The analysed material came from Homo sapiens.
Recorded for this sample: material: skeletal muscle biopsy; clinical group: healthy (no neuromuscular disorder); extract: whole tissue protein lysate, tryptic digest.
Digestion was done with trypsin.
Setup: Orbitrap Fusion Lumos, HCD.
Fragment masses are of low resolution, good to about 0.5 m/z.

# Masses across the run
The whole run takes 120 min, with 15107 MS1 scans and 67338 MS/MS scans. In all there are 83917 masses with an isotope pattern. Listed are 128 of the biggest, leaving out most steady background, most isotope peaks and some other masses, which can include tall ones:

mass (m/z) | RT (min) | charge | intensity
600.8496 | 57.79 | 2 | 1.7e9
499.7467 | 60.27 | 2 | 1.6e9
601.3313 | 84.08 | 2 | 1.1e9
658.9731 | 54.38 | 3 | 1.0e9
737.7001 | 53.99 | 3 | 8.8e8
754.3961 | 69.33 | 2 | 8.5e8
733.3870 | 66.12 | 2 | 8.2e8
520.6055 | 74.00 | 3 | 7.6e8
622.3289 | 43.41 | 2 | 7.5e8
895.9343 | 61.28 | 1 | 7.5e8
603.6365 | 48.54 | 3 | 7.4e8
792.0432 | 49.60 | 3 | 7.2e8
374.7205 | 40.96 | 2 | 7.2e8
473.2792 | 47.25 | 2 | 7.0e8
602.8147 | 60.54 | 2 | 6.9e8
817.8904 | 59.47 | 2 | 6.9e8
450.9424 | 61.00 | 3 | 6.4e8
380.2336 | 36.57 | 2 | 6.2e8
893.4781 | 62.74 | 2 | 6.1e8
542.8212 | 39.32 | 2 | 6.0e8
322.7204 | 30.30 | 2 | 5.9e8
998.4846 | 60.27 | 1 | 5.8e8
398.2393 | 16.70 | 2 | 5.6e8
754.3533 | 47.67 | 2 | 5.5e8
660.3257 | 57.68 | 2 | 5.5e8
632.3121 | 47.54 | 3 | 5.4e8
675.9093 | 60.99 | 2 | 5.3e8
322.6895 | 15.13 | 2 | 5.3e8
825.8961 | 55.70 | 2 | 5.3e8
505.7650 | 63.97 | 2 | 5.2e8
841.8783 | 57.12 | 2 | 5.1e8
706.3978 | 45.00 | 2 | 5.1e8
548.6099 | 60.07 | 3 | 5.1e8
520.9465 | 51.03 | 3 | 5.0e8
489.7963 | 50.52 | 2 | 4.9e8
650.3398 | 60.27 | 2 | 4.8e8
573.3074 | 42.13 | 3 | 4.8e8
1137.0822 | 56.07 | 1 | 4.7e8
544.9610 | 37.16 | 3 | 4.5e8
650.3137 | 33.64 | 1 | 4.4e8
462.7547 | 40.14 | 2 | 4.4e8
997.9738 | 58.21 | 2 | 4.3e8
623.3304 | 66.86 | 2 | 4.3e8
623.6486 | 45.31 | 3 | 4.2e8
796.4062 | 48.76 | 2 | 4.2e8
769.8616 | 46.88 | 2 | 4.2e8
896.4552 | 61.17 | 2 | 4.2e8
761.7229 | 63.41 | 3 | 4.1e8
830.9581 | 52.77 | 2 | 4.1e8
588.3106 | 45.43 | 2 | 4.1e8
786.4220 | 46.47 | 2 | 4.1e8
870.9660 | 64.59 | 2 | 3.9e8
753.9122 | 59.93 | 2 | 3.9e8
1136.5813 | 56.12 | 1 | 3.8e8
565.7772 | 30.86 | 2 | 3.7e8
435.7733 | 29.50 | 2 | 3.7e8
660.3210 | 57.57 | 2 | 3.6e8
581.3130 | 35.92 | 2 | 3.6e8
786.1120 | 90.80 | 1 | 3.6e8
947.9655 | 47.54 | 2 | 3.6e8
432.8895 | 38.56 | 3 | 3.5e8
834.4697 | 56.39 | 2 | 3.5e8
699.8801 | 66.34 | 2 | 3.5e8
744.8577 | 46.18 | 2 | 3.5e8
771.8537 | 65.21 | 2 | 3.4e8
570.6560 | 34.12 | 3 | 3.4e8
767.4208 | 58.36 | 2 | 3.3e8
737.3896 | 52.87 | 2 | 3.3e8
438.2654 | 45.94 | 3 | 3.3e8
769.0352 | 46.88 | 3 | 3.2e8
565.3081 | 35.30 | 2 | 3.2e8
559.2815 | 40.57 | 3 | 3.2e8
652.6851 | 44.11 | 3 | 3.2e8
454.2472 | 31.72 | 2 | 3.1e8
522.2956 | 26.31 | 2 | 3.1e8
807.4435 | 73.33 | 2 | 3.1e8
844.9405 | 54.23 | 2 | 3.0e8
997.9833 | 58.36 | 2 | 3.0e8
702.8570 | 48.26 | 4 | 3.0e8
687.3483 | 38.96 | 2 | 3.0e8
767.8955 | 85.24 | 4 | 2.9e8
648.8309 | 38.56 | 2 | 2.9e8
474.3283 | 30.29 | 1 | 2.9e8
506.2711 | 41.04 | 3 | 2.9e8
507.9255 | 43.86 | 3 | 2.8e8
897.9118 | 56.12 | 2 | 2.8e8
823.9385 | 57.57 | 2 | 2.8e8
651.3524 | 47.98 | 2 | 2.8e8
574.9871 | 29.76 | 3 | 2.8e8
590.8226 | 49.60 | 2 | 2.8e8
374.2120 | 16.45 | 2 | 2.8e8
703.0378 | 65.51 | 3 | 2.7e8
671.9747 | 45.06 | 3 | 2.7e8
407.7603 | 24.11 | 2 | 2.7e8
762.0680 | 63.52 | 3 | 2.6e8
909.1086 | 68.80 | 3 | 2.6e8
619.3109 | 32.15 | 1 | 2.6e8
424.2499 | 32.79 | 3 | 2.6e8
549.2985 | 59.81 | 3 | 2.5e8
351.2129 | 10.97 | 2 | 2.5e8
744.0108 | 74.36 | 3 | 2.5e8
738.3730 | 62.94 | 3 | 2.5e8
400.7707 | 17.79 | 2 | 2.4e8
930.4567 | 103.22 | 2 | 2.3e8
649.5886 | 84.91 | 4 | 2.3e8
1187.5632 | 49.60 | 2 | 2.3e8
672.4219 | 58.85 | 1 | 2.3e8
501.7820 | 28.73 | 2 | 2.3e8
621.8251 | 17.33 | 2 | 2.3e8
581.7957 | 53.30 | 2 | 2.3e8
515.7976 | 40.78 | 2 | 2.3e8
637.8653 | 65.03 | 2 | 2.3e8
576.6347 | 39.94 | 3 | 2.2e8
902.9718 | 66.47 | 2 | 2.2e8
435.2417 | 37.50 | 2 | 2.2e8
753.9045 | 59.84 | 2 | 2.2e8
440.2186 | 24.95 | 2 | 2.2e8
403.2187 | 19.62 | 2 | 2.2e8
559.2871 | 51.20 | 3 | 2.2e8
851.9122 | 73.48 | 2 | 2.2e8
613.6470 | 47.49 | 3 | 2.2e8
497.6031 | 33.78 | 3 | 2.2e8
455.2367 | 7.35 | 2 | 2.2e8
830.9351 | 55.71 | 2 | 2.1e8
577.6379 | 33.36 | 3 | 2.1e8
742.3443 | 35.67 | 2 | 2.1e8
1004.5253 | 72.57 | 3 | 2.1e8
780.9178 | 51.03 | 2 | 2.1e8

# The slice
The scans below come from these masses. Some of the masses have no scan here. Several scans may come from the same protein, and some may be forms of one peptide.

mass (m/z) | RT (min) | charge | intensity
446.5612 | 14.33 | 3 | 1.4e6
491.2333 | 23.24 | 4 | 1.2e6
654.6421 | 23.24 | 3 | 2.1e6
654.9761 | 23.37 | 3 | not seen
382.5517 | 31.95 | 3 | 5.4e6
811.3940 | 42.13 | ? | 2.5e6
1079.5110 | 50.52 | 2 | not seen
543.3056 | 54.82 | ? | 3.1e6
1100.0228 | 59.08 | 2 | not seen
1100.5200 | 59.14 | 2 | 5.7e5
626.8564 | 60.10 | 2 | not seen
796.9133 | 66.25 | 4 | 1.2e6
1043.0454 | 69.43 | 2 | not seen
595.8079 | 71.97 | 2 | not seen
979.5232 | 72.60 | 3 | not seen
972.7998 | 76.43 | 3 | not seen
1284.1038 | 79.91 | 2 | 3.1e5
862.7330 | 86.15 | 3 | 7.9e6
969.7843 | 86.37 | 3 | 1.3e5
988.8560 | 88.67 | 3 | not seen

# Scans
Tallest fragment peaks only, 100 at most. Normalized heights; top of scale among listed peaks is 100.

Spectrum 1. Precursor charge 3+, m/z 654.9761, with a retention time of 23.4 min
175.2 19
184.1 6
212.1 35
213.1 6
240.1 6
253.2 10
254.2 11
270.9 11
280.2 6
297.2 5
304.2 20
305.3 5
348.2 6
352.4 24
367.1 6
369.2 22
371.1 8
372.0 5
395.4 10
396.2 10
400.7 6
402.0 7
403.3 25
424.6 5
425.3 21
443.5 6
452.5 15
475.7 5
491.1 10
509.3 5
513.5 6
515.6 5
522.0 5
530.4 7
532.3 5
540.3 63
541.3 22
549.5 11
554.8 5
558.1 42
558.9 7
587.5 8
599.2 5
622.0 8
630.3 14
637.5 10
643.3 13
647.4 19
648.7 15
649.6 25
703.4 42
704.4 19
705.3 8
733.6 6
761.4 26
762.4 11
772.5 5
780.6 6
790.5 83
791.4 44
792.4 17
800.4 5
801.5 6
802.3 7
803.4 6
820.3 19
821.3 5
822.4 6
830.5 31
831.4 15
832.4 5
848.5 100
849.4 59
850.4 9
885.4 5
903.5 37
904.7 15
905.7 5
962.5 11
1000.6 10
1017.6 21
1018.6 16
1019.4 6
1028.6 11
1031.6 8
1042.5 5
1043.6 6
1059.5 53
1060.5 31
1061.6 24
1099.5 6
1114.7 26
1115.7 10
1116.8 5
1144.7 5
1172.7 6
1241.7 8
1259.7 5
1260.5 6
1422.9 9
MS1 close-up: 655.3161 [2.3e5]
Fragment annotation: y1 +R at 175.2, y2 +E at 304.2, y3 +V at 403.3, y4 +H at 540.3, y4^2 at 270.9, y5 +Y at 703.4, y5^2 at 352.4, y6 +S at 790.5, y7 +L at 903.5, y7^2 at 452.5, y8 +N at 1017.6, y8^2 at 509.3, y9 +P at 1114.7, y9^2 at 558.1, b2 +RP at 254.2, b3 +D at 369.2, b4 +Y at 532.3, b5 +D at 647.4, b7 +GG at 761.4, b8 +S at 848.5, b10 +PN at 1059.5, b10^2 at 530.4, b11 +L at 1172.7, b12 +S at 1259.7, b14^2 +YH at 780.6, y6-H2O at 772.5, y12-H2O^2 at 649.6, b10-NH3 at 1042.5, b12-H2O or y11-NH3 at 1241.7, prec-H2O^3 at 648.7, y4 13C at 541.3, b7 13C at 762.4, y6 13C at 791.4, b8 13C at 849.4, y7 13C at 904.7, y8 13C at 1018.6, b10 13C at 1060.5, y9 13C at 1115.7
Proposed peptides:
#1 RPDYDGGSPNLSYHVER as its M+1 isotope (high, 90%)

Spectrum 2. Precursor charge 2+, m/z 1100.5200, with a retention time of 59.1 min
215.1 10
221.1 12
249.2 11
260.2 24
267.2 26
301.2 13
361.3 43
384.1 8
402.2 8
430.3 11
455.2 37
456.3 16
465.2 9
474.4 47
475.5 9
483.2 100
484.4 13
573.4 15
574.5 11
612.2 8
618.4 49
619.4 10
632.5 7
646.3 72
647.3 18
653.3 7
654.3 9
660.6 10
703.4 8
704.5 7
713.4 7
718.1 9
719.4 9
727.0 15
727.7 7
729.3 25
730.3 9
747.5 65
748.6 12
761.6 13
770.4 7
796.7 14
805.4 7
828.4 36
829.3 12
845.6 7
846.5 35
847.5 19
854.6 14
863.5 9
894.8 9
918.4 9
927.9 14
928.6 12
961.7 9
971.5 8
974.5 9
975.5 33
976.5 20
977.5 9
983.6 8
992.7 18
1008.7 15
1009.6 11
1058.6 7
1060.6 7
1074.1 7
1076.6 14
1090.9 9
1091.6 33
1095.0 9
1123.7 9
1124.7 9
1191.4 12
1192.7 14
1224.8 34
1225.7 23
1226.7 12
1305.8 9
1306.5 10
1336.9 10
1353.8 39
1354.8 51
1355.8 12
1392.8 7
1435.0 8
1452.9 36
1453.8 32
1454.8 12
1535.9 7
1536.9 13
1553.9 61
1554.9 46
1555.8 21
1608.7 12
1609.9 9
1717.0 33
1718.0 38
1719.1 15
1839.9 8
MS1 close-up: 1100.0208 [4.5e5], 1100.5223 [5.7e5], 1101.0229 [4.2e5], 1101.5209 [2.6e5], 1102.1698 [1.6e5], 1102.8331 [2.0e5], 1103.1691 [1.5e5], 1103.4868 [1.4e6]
Fragment annotation: y2 +IK at 260.2, y3 +T at 361.3, y4 +L at 474.4, y5 +V at 573.4, y6 +S at 660.6, y9 +N[+0.9840]FS at 1009.6, y10 +D at 1124.7, y11 +T at 1225.7, y12 +E at 1354.8, y13 +V at 1453.8, y14 +T at 1554.9, y15 +Y at 1718.0, y17^2 +EH at 992.7, b4 at 483.2, b5 +Y at 646.3, b7 +TV at 846.5, b8 +E at 975.5, b9 +T at 1076.6, b10 +D at 1191.4, b11 +N[+0.9840] at 1306.5, b16 at 1839.9, y17-H2O^2 at 983.6, b4-H2O at 465.2, b6-H2O at 729.3, b7-H2O at 828.4, b9-H2O at 1058.6, b14-H2O^2 at 805.4, a5 at 618.4, a6 at 719.4, y7 or b6 at 747.5, prec-H2O^2 at 1091.6, y4 13C at 475.5, b4 13C at 484.4, b5 13C at 647.3, b6-H2O 13C at 730.3, b7-H2O 13C at 829.3, b7 13C at 847.5, b8 13C at 976.5, y11 13C at 1226.7, y12 13C at 1355.8, y13 13C at 1454.8, y14 13C at 1555.8, y15 13C at 1719.1
Proposed peptides:
#1 TDEHYTVETDN[+0.9840]FSSVLTIK (low, 55%)
#2 TDEHYTVETDNFSSVLTIK as its M+1 isotope (very low, 10%)
Either deamidation, or the instrument picked a heavier isotope.

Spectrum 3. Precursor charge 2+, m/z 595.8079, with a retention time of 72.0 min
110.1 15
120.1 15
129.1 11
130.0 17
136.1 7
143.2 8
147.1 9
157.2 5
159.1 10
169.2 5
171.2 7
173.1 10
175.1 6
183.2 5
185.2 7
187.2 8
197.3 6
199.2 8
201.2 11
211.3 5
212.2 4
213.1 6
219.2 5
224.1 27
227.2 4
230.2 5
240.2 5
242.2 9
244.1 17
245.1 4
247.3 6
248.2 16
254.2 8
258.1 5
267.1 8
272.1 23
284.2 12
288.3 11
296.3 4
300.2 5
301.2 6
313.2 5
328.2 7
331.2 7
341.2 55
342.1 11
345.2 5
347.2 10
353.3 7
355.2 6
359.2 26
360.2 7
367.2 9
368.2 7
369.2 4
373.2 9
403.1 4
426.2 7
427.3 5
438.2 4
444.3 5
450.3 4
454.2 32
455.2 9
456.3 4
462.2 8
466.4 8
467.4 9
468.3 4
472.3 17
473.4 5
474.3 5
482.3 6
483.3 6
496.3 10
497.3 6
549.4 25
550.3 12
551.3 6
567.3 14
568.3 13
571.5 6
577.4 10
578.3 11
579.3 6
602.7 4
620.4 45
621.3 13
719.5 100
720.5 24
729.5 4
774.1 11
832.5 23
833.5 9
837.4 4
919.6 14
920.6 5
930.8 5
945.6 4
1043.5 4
Fragment annotation: y1 +K at 147.1, y2 +T at 248.2, y3 +V at 347.2, y5 +SD at 549.4, y6 +A at 620.4, y7 +V at 719.5, y8 +I at 832.5, y9 +S at 919.6, b2 +[+27.9949]-GW at 272.1, b3 +S at 359.2, b4 +I at 472.3, b5 +V at 571.5, b7 +AS at 729.5, y1-H2O at 129.1, y2-H2O at 230.2, b2-H2O at 254.2, b3-H2O at 341.2, b4-H2O at 454.2, a2 at 244.1, a3 at 331.2, Imm-W at 159.1, b4-H2O 13C at 455.2, b4 13C at 473.4, y5 13C at 550.3, y6 13C at 621.3, y7 13C at 720.5, y8 13C at 833.5, y9 13C at 920.6
Proposed peptides:
#1 [+27.9949]-GWSIVASDVTK (moderate, 75%)
#2 GWS[+27.9949]IVASDVTK (very low, 5%)
Positional isomers that this scan does not fully resolve.

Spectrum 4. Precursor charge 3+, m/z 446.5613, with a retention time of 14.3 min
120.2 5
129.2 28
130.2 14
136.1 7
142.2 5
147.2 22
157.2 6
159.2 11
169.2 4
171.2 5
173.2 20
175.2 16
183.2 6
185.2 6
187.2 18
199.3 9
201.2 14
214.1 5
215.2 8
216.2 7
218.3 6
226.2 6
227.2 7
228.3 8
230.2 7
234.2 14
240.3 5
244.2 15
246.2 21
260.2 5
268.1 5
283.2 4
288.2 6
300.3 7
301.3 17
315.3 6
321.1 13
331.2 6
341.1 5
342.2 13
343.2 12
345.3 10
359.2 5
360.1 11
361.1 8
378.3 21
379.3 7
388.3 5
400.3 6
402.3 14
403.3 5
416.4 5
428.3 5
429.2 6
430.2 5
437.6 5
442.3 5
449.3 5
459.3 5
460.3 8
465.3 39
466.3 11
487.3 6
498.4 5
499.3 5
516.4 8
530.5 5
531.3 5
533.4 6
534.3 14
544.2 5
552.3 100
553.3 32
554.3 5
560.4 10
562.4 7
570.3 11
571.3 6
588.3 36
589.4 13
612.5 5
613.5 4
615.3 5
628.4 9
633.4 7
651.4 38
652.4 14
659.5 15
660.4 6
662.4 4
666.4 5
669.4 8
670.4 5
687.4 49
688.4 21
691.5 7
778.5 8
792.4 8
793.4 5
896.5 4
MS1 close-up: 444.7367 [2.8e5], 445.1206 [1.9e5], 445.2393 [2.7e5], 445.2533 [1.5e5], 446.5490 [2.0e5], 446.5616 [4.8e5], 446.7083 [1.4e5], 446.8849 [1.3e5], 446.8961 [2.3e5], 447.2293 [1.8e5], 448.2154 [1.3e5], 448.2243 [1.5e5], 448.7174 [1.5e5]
Fragment annotation: y1 +K at 147.2, y2 +S at 234.2, y4 +GS at 378.3, y5 +S at 465.3, y6 +S at 552.3, y7 +V at 651.4, b2 +KD at 244.2, b3 +T at 345.3, b3^2 at 173.2, b5 +WG at 588.3, b6 +V at 687.4, y1-H2O at 129.2, y6-H2O at 534.3, b2-H2O at 226.2, b5-H2O at 570.3, b6-H2O at 669.4, Imm-W at 159.2, y4 13C at 379.3, y5 13C at 466.3, y6 13C at 553.3, b5 13C at 589.4, y7 13C at 652.4, b6 13C at 688.4
Proposed peptides:
#1 KDTWGVVSSGSSK (very high, 99%)

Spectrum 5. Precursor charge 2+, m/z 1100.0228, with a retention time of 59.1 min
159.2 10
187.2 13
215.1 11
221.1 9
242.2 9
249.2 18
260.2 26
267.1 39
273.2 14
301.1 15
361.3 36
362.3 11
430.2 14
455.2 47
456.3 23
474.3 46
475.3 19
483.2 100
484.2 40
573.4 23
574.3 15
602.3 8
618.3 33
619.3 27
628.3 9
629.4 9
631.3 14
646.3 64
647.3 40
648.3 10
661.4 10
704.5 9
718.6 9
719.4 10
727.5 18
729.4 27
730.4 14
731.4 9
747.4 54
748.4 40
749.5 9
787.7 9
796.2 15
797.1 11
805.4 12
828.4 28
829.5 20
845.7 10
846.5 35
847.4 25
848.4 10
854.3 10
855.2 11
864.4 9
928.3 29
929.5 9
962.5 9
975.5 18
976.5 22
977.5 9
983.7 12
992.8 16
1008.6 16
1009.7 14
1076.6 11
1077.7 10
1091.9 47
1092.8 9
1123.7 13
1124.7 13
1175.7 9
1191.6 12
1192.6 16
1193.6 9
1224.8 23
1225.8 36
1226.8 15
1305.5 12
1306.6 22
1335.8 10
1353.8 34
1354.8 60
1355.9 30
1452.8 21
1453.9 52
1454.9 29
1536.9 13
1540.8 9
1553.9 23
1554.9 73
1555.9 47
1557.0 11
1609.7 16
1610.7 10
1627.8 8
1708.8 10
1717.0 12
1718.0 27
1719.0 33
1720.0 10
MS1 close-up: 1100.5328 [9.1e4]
Fragment annotation: y2 +IK at 260.2, y3 +T at 361.3, y4 +L at 474.3, y5 +V at 573.4, y9 at 1008.6, y10 +D at 1123.7, y11 +T at 1224.8, y12 +E at 1353.8, y13 +V at 1452.8, y14 +T at 1553.9, y15 +Y at 1717.0, b4 at 483.2, b5 +Y at 646.3, b7 +TV at 846.5, b8 +E at 975.5, b9 +T at 1076.6, b10 +D at 1191.6, b11 +N at 1305.5, y2-H2O at 242.2, b5-H2O at 628.3, b6-H2O at 729.4, b7-H2O at 828.4, b14-NH3 at 1609.7, b15-NH3 at 1708.8, a5 at 618.3, a6 at 719.4, b6 or y7 at 747.4, y3 13C at 362.3, y4 13C at 475.3, b4 13C at 484.2, b6-H2O 13C at 730.4, b14-NH3 13C at 1610.7
Proposed peptides:
#1 TDEHYTVETDNFSSVLTIK (very high, 99%)

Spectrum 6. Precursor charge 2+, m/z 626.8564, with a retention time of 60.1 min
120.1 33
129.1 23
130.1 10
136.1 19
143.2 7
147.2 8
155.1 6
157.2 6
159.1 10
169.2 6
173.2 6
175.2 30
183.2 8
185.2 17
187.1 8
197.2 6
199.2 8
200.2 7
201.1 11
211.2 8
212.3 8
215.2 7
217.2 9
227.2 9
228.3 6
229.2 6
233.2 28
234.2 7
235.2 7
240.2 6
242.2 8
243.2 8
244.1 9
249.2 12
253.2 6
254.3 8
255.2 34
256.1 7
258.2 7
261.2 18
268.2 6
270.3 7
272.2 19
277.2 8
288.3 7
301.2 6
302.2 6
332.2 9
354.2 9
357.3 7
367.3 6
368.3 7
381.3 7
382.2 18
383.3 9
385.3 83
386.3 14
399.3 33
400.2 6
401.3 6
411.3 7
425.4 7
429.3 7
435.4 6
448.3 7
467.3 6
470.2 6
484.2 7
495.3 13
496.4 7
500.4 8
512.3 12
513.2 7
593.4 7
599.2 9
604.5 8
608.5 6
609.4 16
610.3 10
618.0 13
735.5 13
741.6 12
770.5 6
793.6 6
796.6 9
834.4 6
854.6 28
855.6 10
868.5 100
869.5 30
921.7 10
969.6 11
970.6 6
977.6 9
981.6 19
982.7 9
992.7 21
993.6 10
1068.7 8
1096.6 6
Fragment annotation: y1 +R at 175.2, y2 +P at 272.2, y3 +L at 385.3, y4 +D at 500.4, y6 +IQ at 741.6, y7 +L at 854.6, y8 +D at 969.6, y9 +V at 1068.7, b1 +[+27.9949]-R at 185.2, b3 +VD at 399.3, b4 +L at 512.3, b7 +IQD at 868.5, b8 +L at 981.6, y2-NH3 at 255.2, y3-H2O at 367.3, y3-NH3 at 368.3, b3-H2O at 381.3, b3-NH3 at 382.2, b4-NH3 at 495.3, b5-NH3 at 608.5, b6-H2O at 735.5, prec-H2O^2 at 618.0, y3 13C at 386.3, b3 13C at 400.2, y7 13C at 855.6, b7 13C at 869.5, y8 13C at 970.6, b8 13C at 982.7
Proposed peptides:
#1 [+27.9949]-RVDLIQDLPR (high, 85%)

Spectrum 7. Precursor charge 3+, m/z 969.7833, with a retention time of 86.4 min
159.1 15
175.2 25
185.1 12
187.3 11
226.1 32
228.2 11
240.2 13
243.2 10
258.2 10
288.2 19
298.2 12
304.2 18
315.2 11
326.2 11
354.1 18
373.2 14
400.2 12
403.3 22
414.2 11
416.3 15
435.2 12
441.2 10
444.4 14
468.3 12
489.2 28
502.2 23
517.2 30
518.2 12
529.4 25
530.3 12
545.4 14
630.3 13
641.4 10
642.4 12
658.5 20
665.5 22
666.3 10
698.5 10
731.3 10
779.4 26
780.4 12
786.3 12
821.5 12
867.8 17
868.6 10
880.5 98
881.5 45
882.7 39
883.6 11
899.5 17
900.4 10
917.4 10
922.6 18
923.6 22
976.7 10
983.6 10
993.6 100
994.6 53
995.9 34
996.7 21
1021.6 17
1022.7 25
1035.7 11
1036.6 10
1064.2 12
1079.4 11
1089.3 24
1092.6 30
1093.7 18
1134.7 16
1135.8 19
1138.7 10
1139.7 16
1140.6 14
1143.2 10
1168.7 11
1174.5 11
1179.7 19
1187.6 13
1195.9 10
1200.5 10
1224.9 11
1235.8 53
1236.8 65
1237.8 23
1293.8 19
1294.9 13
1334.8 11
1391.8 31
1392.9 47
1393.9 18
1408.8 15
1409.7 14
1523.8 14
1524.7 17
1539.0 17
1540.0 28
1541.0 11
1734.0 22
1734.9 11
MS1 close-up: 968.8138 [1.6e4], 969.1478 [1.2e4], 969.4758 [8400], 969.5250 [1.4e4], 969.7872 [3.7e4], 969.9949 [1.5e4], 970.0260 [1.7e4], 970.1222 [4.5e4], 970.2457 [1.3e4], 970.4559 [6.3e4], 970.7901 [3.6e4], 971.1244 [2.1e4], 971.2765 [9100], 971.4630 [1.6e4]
Fragment annotation: y1 +R at 175.2, y2 +E at 304.2, y3 +V at 403.3, y4 +V at 502.2, y5 +Y at 665.5, y6 +N at 779.4, y7 +T at 880.5, y8 +I at 993.6, y9 +V at 1092.6, y10 +S at 1179.7, y11 +G at 1236.8, y12 +G at 1293.8, y13 +D at 1408.8, y14 +D at 1523.8, y16 +PL at 1734.0, y16^2 at 867.8, y18^2 +KE at 995.9, y19^2 +W at 1089.3, y20^2 +T at 1139.7, b3 +DSC[+47.9847] at 354.1, b4 +Y at 517.2, b5 +L at 630.3, b6 +T at 731.3, b7 +W at 917.4, b9 +KE at 1174.5, y13-NH3 at 1391.8, b2-H2O at 185.1, a3 at 326.2, a4 at 489.2, b16-H2O^2 or b7-H2O at 899.5, Imm-W at 159.1, b4 13C at 518.2, y5 13C at 666.3, y6 13C at 780.4, y7 13C at 881.5, y8 13C at 994.6, y9 13C at 1093.7, y11 13C at 1237.8, y12 13C at 1294.9, y13 13C at 1409.7, y16 13C at 1734.9
Proposed peptides:
#1 DSC[+47.9847]YLTWKEPLDDGGSVITNYVVER (high, 85%)

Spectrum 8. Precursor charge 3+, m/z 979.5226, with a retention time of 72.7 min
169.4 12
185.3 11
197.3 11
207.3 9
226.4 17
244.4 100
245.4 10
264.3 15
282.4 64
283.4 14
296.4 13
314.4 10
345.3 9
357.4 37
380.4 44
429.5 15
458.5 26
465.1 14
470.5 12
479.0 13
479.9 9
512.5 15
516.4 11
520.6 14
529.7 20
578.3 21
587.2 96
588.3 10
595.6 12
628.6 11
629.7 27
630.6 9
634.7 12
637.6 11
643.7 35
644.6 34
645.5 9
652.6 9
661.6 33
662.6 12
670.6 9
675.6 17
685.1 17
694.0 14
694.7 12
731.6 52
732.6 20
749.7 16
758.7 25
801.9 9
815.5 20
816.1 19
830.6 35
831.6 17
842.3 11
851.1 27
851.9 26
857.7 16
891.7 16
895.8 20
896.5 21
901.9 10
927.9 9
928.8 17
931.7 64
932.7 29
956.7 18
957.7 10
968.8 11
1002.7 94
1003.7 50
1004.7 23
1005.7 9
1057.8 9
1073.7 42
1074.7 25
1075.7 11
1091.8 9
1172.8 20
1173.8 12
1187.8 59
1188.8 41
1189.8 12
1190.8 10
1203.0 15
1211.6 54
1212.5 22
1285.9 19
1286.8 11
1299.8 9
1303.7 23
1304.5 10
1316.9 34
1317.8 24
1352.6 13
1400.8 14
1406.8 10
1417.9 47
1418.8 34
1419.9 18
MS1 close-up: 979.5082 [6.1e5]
Fragment annotation: y2 +PK at 244.4, y3 +L at 357.4, y4 +T at 458.5, y5 +W at 644.6, y6 +S at 731.6, y7 +V at 830.6, y8 +T at 931.7, y9 +A at 1002.7, y10 +A at 1073.7, y11 +N at 1187.8, y12 +E at 1316.9, y13 +T at 1417.9, y23^2 at 1211.6, y25^2 +PS at 1303.7, b4 at 429.5, b5 +S at 516.4, b11 at 1091.8, b14 +VTD at 1406.8, y13-NH3 at 1400.8, b3-H2O at 314.4, b12-H2O at 1172.8, a2 at 207.3, y5 13C at 645.5, y6 13C at 732.6, y7 13C at 831.6, y11 13C at 1188.8, y12 13C at 1317.8, y13 13C at 1418.8
Proposed peptides:
#1 FSPPSPPGKPVVTDITENAATVSWTLPK (very high, 99%)

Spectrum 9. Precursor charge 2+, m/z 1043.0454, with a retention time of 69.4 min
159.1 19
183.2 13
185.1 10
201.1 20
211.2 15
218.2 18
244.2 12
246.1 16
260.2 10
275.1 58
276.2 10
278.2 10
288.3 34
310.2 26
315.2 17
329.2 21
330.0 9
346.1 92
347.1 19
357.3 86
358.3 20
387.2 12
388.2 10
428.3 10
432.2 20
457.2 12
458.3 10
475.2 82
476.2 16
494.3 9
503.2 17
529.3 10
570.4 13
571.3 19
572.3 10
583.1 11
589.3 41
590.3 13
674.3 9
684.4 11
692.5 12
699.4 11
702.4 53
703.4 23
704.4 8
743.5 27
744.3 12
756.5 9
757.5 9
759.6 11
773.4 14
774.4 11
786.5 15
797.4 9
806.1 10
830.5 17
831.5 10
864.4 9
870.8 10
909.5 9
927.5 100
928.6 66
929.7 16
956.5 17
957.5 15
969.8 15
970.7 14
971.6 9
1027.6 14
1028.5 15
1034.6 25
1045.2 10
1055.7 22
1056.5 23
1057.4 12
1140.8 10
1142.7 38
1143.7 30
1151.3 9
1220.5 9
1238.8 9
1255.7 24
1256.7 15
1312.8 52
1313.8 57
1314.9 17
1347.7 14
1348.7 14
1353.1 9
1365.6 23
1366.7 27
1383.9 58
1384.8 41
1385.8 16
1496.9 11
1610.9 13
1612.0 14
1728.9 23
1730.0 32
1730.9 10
Fragment annotation: y2 +IK at 260.2, y3 +P at 357.3, y7 at 743.5, y9 +PS at 927.5, y10 +K at 1055.7, y11 +S at 1142.7, y13 +GL at 1312.8, y14 +A at 1383.9, y14^2 at 692.5, y15 +L at 1496.9, y16 +N at 1610.9, y16^2 at 806.1, b2 +[+27.9949]-VF at 275.1, b3 +A at 346.1, b4 +E at 475.2, b5 +N at 589.3, b6 +L at 702.4, b7 +A at 773.4, b17 at 1728.9, b4-H2O at 457.2, b5-H2O at 571.3, b6-H2O at 684.4, b7-NH3 at 756.5, a6 at 674.3, y8 or b8 at 830.5, b12-NH3 or y12-NH3 at 1238.8, y12 or b12 at 1255.7, y3 13C at 358.3, b4 13C at 476.2, b5 13C at 590.3, b6 13C at 703.4, y7 13C at 744.3, y9 13C at 928.6, y11 13C at 1143.7, y14 13C at 1384.8, y16 13C at 1612.0
Proposed peptides:
#1 [+27.9949]-VFAENLAGLSKPSPSSDPIK (high, 85%)

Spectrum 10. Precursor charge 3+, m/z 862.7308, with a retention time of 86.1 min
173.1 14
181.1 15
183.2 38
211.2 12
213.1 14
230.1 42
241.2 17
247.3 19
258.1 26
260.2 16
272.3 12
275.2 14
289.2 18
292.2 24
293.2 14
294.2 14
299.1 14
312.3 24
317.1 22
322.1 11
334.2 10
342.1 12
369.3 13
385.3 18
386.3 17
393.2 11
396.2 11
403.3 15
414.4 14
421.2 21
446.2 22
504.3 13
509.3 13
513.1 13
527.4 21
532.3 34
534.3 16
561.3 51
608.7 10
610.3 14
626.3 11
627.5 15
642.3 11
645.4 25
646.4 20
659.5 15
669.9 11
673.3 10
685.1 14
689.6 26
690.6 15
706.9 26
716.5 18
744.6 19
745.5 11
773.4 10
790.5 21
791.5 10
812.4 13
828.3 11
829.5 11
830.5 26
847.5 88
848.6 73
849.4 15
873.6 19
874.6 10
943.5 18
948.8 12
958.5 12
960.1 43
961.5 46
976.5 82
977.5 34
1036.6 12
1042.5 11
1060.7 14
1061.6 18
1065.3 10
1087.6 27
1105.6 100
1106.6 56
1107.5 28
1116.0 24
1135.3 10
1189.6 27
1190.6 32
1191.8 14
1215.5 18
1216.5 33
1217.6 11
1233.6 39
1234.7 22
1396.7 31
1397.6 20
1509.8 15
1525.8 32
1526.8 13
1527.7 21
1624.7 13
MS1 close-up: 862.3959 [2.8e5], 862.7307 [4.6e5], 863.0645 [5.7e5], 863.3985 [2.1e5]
Fragment annotation: y2 +IK at 260.2, y3 +W at 446.2, y4 +D at 561.3, y6 +TQ at 790.5, y7 +G at 847.5, y8 +E at 976.5, y9 +E at 1105.6, y10 +Q at 1233.6, y11 +Y at 1396.7, y12 +E at 1525.8, y13 +V at 1624.7, y19^2 at 1135.3, b2 +DG at 173.1, b3 +G at 230.1, b4 +S at 317.1, b10 at 961.5, b12 +VE at 1189.6, y6-NH3 at 773.4, y8-H2O at 958.5, y9-H2O at 1087.6, b4-H2O at 299.1, b5-H2O at 396.2, b7-H2O at 610.3, b10-H2O at 943.5, b11-H2O at 1042.5, b20-H2O^2 at 1061.6, y7-NH3 or b9-H2O at 830.5, y6 13C at 791.5, y8 13C at 977.5, y9 13C at 1106.6, y10 13C at 1234.7, y11 13C at 1397.6, y12 13C at 1526.8
Proposed peptides:
#1 DGGSPITGYLVEYQEEGTQDWIK as its M+1 isotope (moderate, 75%)
#2 DGGSPITGYLVEYQ[+0.9840]EEGTQDWIK (very low, 10%)
Either deamidation, or the instrument picked a heavier isotope.

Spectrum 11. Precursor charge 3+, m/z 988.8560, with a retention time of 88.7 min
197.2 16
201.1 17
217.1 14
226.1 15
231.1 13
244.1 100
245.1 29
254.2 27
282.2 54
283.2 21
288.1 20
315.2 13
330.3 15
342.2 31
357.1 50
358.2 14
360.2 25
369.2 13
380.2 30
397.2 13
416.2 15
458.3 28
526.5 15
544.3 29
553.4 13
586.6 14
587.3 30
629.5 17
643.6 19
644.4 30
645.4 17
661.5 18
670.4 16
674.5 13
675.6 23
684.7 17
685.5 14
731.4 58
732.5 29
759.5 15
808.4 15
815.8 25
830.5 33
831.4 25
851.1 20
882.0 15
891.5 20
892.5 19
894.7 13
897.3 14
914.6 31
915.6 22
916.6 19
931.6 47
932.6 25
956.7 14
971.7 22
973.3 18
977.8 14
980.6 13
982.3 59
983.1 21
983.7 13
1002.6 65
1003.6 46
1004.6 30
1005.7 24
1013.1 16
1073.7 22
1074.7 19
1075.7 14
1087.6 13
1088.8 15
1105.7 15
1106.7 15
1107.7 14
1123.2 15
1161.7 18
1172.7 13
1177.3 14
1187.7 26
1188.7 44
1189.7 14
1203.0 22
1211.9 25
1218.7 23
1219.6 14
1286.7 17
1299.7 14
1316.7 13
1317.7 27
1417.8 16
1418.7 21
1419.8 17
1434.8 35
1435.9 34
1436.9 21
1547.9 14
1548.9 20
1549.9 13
Relative to scan 8, the neutral mass is about 28.00 Da heavier. The peaks in common include scan 8's y6, y7, y8, y9, y10, y11, y12 and y13. Shifted by that mass: scan 8's b5 to 544.3, b14 to 1434.8.
Fragment annotation: y2 +PK at 244.1, y3 +L at 357.1, y4 +T at 458.3, y5 +W at 644.4, y6 +S at 731.4, y7 +V at 830.5, y8 +T at 931.6, y9 +A at 1002.6, y10 +A at 1073.7, y11 +N at 1187.7, y12 +E at 1316.7, y13 +T at 1417.8, b3 +[+27.9949]-FSP at 360.2, b5 +PS at 544.3, b12 at 1218.7, b14 +TD at 1434.8, b15 +I at 1547.9, b19^2 at 982.3, y2-H2O at 226.1, y12-NH3 at 1299.7, b3-H2O at 342.2, y8-NH3 or y17-H2O^2 at 914.6, y18^2 or b19-H2O^2 at 973.3, y3 13C at 358.2, y6 13C at 732.5, y8 13C at 932.6, y9 13C at 1003.6, y10 13C at 1074.7, b12 13C at 1219.6, b14 13C at 1435.9
Proposed peptides:
#1 [+27.9949]-FSPPSPPGKPVVTDITENAATVSWTLPK (moderate, 80%)
#2 FS[+27.9949]PPSPPGKPVVTDITENAATVSWTLPK (very low, 5%)
Positional isomers that this scan does not fully resolve.

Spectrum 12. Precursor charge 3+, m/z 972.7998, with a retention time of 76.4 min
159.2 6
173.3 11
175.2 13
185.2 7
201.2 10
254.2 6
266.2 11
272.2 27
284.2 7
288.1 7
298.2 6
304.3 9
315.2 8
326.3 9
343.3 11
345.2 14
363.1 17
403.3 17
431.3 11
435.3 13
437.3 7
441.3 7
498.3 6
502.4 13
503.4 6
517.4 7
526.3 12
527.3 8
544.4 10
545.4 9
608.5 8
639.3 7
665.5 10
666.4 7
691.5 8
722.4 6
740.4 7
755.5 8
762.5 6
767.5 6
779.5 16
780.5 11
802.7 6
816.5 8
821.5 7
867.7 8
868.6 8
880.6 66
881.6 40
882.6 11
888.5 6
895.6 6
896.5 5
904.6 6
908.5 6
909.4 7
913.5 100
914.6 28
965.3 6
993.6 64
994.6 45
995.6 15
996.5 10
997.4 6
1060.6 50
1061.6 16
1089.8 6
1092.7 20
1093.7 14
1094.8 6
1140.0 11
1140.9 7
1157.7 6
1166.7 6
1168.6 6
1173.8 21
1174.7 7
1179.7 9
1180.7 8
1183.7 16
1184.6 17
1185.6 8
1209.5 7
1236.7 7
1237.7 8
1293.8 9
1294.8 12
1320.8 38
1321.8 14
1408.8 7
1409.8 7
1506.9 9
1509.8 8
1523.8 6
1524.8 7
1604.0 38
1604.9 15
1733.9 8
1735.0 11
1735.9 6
Compared with scan 7, the neutral mass is about 9.05 Da heavier. Recurring here: that scan's y10, y11, y12, y13, y14, y16, y16^2 and y20^2. Shifted by that mass: that scan's b3 to 363.1, b4 to 526.3, b5 to 639.3, b6 to 740.4, b9 to 1183.7.
Fragment annotation: y1 +R at 175.2, y2 +E at 304.3, y3 +V at 403.3, y4 +V at 502.4, y5 +Y at 665.5, y6 +N at 779.5, y7 +T at 880.6, y8 +I at 993.6, y9 +V at 1092.7, y10 +S at 1179.7, y11 +G at 1236.7, y12 +G at 1293.8, y13 +D at 1408.8, y14 +D at 1523.8, y16 +PL at 1733.9, y16^2 at 867.7, y20^2 at 1140.0, b3 +DSC[+57.0215] at 363.1, b4 +Y at 526.3, b5 +L at 639.3, b6 +T at 740.4, b9 +WKE at 1183.7, b2-H2O at 185.2, b3-H2O at 345.2, b6-H2O at 722.4, b7-H2O at 908.5, b9-NH3 at 1166.7, b19-H2O^2 at 1060.6, a4 at 498.3, Imm-W at 159.2, y4 13C at 503.4, y7 13C at 881.6, y8 13C at 994.6, y9 13C at 1093.7, y10 13C at 1180.7, y13 13C at 1409.8, y14 13C at 1524.8
Proposed peptides:
#1 DSC[+57.0215]YLTWKEPLDDGGSVITNYVVER (very high, 99%)

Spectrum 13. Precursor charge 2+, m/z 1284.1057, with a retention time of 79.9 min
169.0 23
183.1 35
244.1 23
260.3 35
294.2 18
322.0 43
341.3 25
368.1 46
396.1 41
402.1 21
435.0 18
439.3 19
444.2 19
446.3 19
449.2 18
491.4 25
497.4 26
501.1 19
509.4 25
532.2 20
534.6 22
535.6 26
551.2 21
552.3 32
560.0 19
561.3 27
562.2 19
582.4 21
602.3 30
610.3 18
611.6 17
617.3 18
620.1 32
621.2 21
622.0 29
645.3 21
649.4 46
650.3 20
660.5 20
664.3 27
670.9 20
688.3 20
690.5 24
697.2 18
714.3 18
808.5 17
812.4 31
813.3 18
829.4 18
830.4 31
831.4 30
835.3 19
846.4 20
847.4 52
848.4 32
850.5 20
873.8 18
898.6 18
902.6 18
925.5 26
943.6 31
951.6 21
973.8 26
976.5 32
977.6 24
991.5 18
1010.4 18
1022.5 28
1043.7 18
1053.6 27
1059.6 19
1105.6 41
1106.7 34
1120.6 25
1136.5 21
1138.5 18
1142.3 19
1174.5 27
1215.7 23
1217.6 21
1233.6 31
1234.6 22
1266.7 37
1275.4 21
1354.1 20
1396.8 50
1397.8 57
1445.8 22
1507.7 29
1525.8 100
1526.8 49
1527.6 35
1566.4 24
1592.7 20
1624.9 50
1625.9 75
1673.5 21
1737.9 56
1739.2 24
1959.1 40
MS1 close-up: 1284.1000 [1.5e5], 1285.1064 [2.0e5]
Fragment annotation: y2 +IK at 260.3, y3 +W at 446.3, y4 +D at 561.3, y7 +GTQ at 847.4, y8 +E at 976.5, y9 +E at 1105.6, y10 +Q at 1233.6, y11 +Y at 1396.8, y12 +E at 1525.8, y13 +V at 1624.9, y14 +L at 1737.9, b5 at 396.1, b6 +I at 509.4, b7 +T at 610.3, b9 +GY at 830.4, b10 +L at 943.6, y10-H2O at 1215.7, y12-H2O at 1507.7, b6-H2O at 491.4, b8-H2O at 649.4, b9-H2O at 812.4, b10-H2O at 925.5, b14-NH3 at 1445.8, a5 at 368.1, a7 at 582.4, prec-H2O^2 at 1275.4, b8-H2O 13C at 650.3, b9-H2O 13C at 813.3, y7 13C at 848.4, y8 13C at 977.6, y9 13C at 1106.7, y10 13C at 1234.6, y12 13C at 1526.8
Proposed peptides:
#1 D[-18.0106]GGSPITGYLVEYQEEGTQDWIK (moderate, 65%)
#2 DGGS[-18.0106]PITGYLVEYQEEGTQDWIK (very low, 20%)
Positional isomers that this scan does not fully resolve.

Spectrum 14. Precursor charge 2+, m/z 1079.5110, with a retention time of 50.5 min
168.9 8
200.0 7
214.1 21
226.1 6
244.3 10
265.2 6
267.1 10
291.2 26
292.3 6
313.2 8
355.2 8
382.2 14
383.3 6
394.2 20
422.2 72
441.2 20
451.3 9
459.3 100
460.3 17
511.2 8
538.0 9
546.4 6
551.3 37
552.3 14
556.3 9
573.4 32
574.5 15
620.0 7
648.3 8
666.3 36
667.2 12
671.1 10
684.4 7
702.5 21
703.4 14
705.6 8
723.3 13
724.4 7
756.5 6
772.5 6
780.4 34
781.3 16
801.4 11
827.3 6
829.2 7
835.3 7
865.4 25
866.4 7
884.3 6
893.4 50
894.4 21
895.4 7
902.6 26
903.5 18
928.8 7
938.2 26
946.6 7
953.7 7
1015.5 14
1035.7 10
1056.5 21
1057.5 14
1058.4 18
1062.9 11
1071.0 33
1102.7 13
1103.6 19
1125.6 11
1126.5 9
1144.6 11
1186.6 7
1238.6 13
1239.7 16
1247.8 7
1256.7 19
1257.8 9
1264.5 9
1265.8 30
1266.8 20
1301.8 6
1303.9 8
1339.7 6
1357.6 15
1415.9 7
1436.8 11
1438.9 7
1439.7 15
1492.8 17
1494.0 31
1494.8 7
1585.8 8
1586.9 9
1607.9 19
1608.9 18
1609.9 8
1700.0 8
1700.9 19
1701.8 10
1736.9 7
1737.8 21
Fragment annotation: y3 +GSK at 291.2, y5 +PA at 459.3, y6 +N at 573.4, y7 +E at 702.5, y8 +V at 801.4, y9 +T at 902.6, y10 +L at 1015.5, y11 +S at 1102.7, y12 +Y at 1265.8, y15 +GGI at 1492.8, y16 +D at 1607.9, y17 +E at 1736.9, b2 +[+27.9949]-NA at 214.1, b4 +AH at 422.2, b5 +E at 551.3, b6 +D at 666.3, b7 +G at 723.3, b8 +G at 780.4, b9 +I at 893.4, b10 +Y at 1056.5, b12 +SL at 1256.7, b13 +T at 1357.6, b15 +VE at 1585.8, y5-H2O at 441.2, y6-NH3 at 556.3, y7-H2O at 684.4, y12-H2O at 1247.8, y18-H2O^2 at 928.8, b3-H2O at 267.1, b6-H2O at 648.3, b11-H2O at 1125.6, b12-H2O at 1238.6, b12-NH3 at 1239.7, b13-H2O at 1339.7, b14-H2O at 1438.9, b14-NH3 at 1439.7, a4 at 394.2, a9 at 865.4, prec-H2O^2 at 1071.0, y5 13C at 460.3, b5 13C at 552.3, y6 13C at 574.5, b6 13C at 667.2, b7 13C at 724.4, b8 13C at 781.3, b9 13C at 894.4, y9 13C at 903.5, b10 13C at 1057.5, b11-H2O 13C at 1126.5, b12 13C at 1257.8, y12 13C at 1266.8, b15 13C at 1586.9, y16 13C at 1608.9
Proposed peptides:
#1 [+27.9949]-NAAHEDGGIYSLTVENPAGSK (high, 85%)

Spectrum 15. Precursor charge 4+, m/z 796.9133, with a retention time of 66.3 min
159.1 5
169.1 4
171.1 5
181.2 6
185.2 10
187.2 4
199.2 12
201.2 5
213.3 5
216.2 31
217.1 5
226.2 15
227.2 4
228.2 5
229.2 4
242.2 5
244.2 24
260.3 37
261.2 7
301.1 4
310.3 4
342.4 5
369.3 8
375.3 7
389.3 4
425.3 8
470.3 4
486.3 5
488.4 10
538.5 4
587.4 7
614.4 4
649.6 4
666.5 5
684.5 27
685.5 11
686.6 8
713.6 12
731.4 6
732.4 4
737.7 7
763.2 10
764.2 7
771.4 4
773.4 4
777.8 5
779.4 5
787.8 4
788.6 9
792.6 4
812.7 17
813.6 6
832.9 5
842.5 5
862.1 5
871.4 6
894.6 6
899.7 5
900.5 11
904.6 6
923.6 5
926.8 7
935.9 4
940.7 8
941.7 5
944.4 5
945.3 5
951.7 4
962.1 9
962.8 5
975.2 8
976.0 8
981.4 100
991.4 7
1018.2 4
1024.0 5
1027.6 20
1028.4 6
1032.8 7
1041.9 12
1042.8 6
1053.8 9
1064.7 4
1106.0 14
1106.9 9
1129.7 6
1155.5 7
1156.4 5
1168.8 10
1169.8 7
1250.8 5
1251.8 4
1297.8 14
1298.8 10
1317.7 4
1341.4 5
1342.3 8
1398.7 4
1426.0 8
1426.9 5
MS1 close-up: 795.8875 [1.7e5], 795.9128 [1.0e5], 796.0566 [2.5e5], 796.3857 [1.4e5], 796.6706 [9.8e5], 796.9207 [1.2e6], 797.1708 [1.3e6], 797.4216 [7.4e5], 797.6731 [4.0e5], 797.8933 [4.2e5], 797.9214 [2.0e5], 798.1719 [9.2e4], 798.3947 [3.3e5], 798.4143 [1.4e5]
Fragment annotation: y2 +LK at 260.3, y3 +D at 375.3, y4 +L at 488.4, y5 +V at 587.4, y6 +P at 684.5, y8 +QK at 940.7, y9 +L at 1053.8, y10 +D at 1168.8, y11 +E at 1297.8, y12 +K at 1426.0, y12^2 at 713.6, y13^2 +V at 763.2, y15^2 +VV at 862.1, y16^2 +E at 926.8, y18^2 +TE at 1041.9, y19^2 +K at 1106.0, y25^3 at 962.1, b2 +NE at 244.2, b3 +G at 301.1, b22^2 at 1250.8, y2-H2O at 242.2, y6-H2O at 666.5, y8-NH3 at 923.6, b2-H2O at 226.2, a2 at 216.2, y14^2 or y7 at 812.7, Imm-W at 159.1, y6 13C at 685.5, y8 13C at 941.7, y10 13C at 1169.8, y11 13C at 1298.8, y12 13C at 1426.9
Proposed peptides:
#1 NEGGESDWVKTEEVVVKEDLQKPVLDLK as its M+1 isotope (very low, 30%)

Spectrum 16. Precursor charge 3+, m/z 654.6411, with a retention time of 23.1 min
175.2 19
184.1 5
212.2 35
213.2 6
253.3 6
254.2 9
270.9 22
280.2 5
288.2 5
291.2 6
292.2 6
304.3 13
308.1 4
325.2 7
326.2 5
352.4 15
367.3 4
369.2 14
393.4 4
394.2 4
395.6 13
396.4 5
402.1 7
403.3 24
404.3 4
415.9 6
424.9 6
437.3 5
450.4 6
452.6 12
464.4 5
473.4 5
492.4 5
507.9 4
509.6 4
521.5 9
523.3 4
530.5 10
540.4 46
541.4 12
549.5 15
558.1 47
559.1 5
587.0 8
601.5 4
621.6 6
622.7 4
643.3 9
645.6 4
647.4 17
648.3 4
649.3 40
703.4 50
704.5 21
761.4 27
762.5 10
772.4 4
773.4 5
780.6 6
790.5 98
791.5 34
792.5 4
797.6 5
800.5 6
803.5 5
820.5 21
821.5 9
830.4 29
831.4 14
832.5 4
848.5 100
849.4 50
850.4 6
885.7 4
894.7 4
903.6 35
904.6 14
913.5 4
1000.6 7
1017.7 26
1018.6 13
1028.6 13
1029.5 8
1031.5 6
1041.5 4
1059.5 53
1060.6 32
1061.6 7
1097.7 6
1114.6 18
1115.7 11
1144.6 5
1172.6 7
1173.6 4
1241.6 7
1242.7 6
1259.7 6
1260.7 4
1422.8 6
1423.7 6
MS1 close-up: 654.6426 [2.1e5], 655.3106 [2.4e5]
Fragment annotation: y1 +R at 175.2, y2 +E at 304.3, y3 +V at 403.3, y4 +H at 540.4, y4^2 at 270.9, y5 +Y at 703.4, y5^2 at 352.4, y6 +S at 790.5, y7 +L at 903.6, y7^2 at 452.6, y8 +N at 1017.7, y8^2 at 509.6, y9 +P at 1114.6, y9^2 at 558.1, y10^2 +S at 601.5, y14^2 at 797.6, b2 +RP at 254.2, b3 +D at 369.2, b5 +YD at 647.4, b7 +GG at 761.4, b8 +S at 848.5, b8^2 at 424.9, b9^2 +P at 473.4, b10 +N at 1059.5, b10^2 at 530.5, b11 +L at 1172.6, b11^2 at 587.0, b12 +S at 1259.7, b13 +Y at 1422.8, b14^2 +H at 780.6, y9-NH3 at 1097.7, b10-H2O^2 at 521.5, y3 13C at 404.3, y4 13C at 541.4, b5 13C at 648.3, b7 13C at 762.5, y6 13C at 791.5, b8 13C at 849.4, y7 13C at 904.6, y8 13C at 1018.6, b10 13C at 1060.6, y9 13C at 1115.7, b11 13C at 1173.6, b12 13C at 1260.7, b13 13C at 1423.7
Proposed peptides:
#1 RPDYDGGSPNLSYHVER (very high, 99%)

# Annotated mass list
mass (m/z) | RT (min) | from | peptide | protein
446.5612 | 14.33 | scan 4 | KDTWGVVSSGSSK | TTN
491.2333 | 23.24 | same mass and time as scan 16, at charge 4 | RPDYDGGSPNLSYHVER | TTN
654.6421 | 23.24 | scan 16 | RPDYDGGSPNLSYHVER | TTN
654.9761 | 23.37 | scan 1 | RPDYDGGSPNLSYHVER as its M+1 isotope | TTN
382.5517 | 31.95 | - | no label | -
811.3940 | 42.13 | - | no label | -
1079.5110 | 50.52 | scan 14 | [+27.9949]-NAAHEDGGIYSLTVENPAGSK | TTN
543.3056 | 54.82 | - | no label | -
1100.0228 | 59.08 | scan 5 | TDEHYTVETDNFSSVLTIK | TTN
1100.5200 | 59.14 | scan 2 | TDEHYTVETDN[+0.9840]FSSVLTIK (uncertain) | TTN, if the peptide is right
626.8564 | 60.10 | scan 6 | [+27.9949]-RVDLIQDLPR | TTN
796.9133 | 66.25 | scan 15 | NEGGESDWVKTEEVVVKEDLQKPVLDLK as its M+1 isotope (only a guess) | TTN, if the peptide is right
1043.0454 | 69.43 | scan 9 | [+27.9949]-VFAENLAGLSKPSPSSDPIK | TTN
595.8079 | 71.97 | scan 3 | [+27.9949]-GWSIVASDVTK (uncertain) | TTN, if the peptide is right
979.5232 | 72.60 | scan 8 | FSPPSPPGKPVVTDITENAATVSWTLPK | TTN
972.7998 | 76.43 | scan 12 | DSC[+57.0215]YLTWKEPLDDGGSVITNYVVER | TTN
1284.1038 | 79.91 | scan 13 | D[-18.0106]GGSPITGYLVEYQEEGTQDWIK (site uncertain) | TTN
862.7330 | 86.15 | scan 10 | DGGSPITGYLVEYQEEGTQDWIK as its M+1 isotope (uncertain) | TTN
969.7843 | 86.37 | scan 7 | DSC[+47.9847]YLTWKEPLDDGGSVITNYVVER | TTN
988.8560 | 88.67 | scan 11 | [+27.9949]-FSPPSPPGKPVVTDITENAATVSWTLPK (site uncertain) | TTN

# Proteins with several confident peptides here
- Scans 1, 4, 5, 6, 7, 8, 9, 10, 11, 12, 13, 14 and 16: 9 peptides of Titin (TTN, Q8WZ42). These scans cover residues 18205-18225, 18251-18275, 18363-18385, 18480-18498, 18575-18587, 18628-18655, 18704-18723, 18881-18890 and 19050-19066 of its 34350 residues. Scans 2, 3 and 15 may belong here too.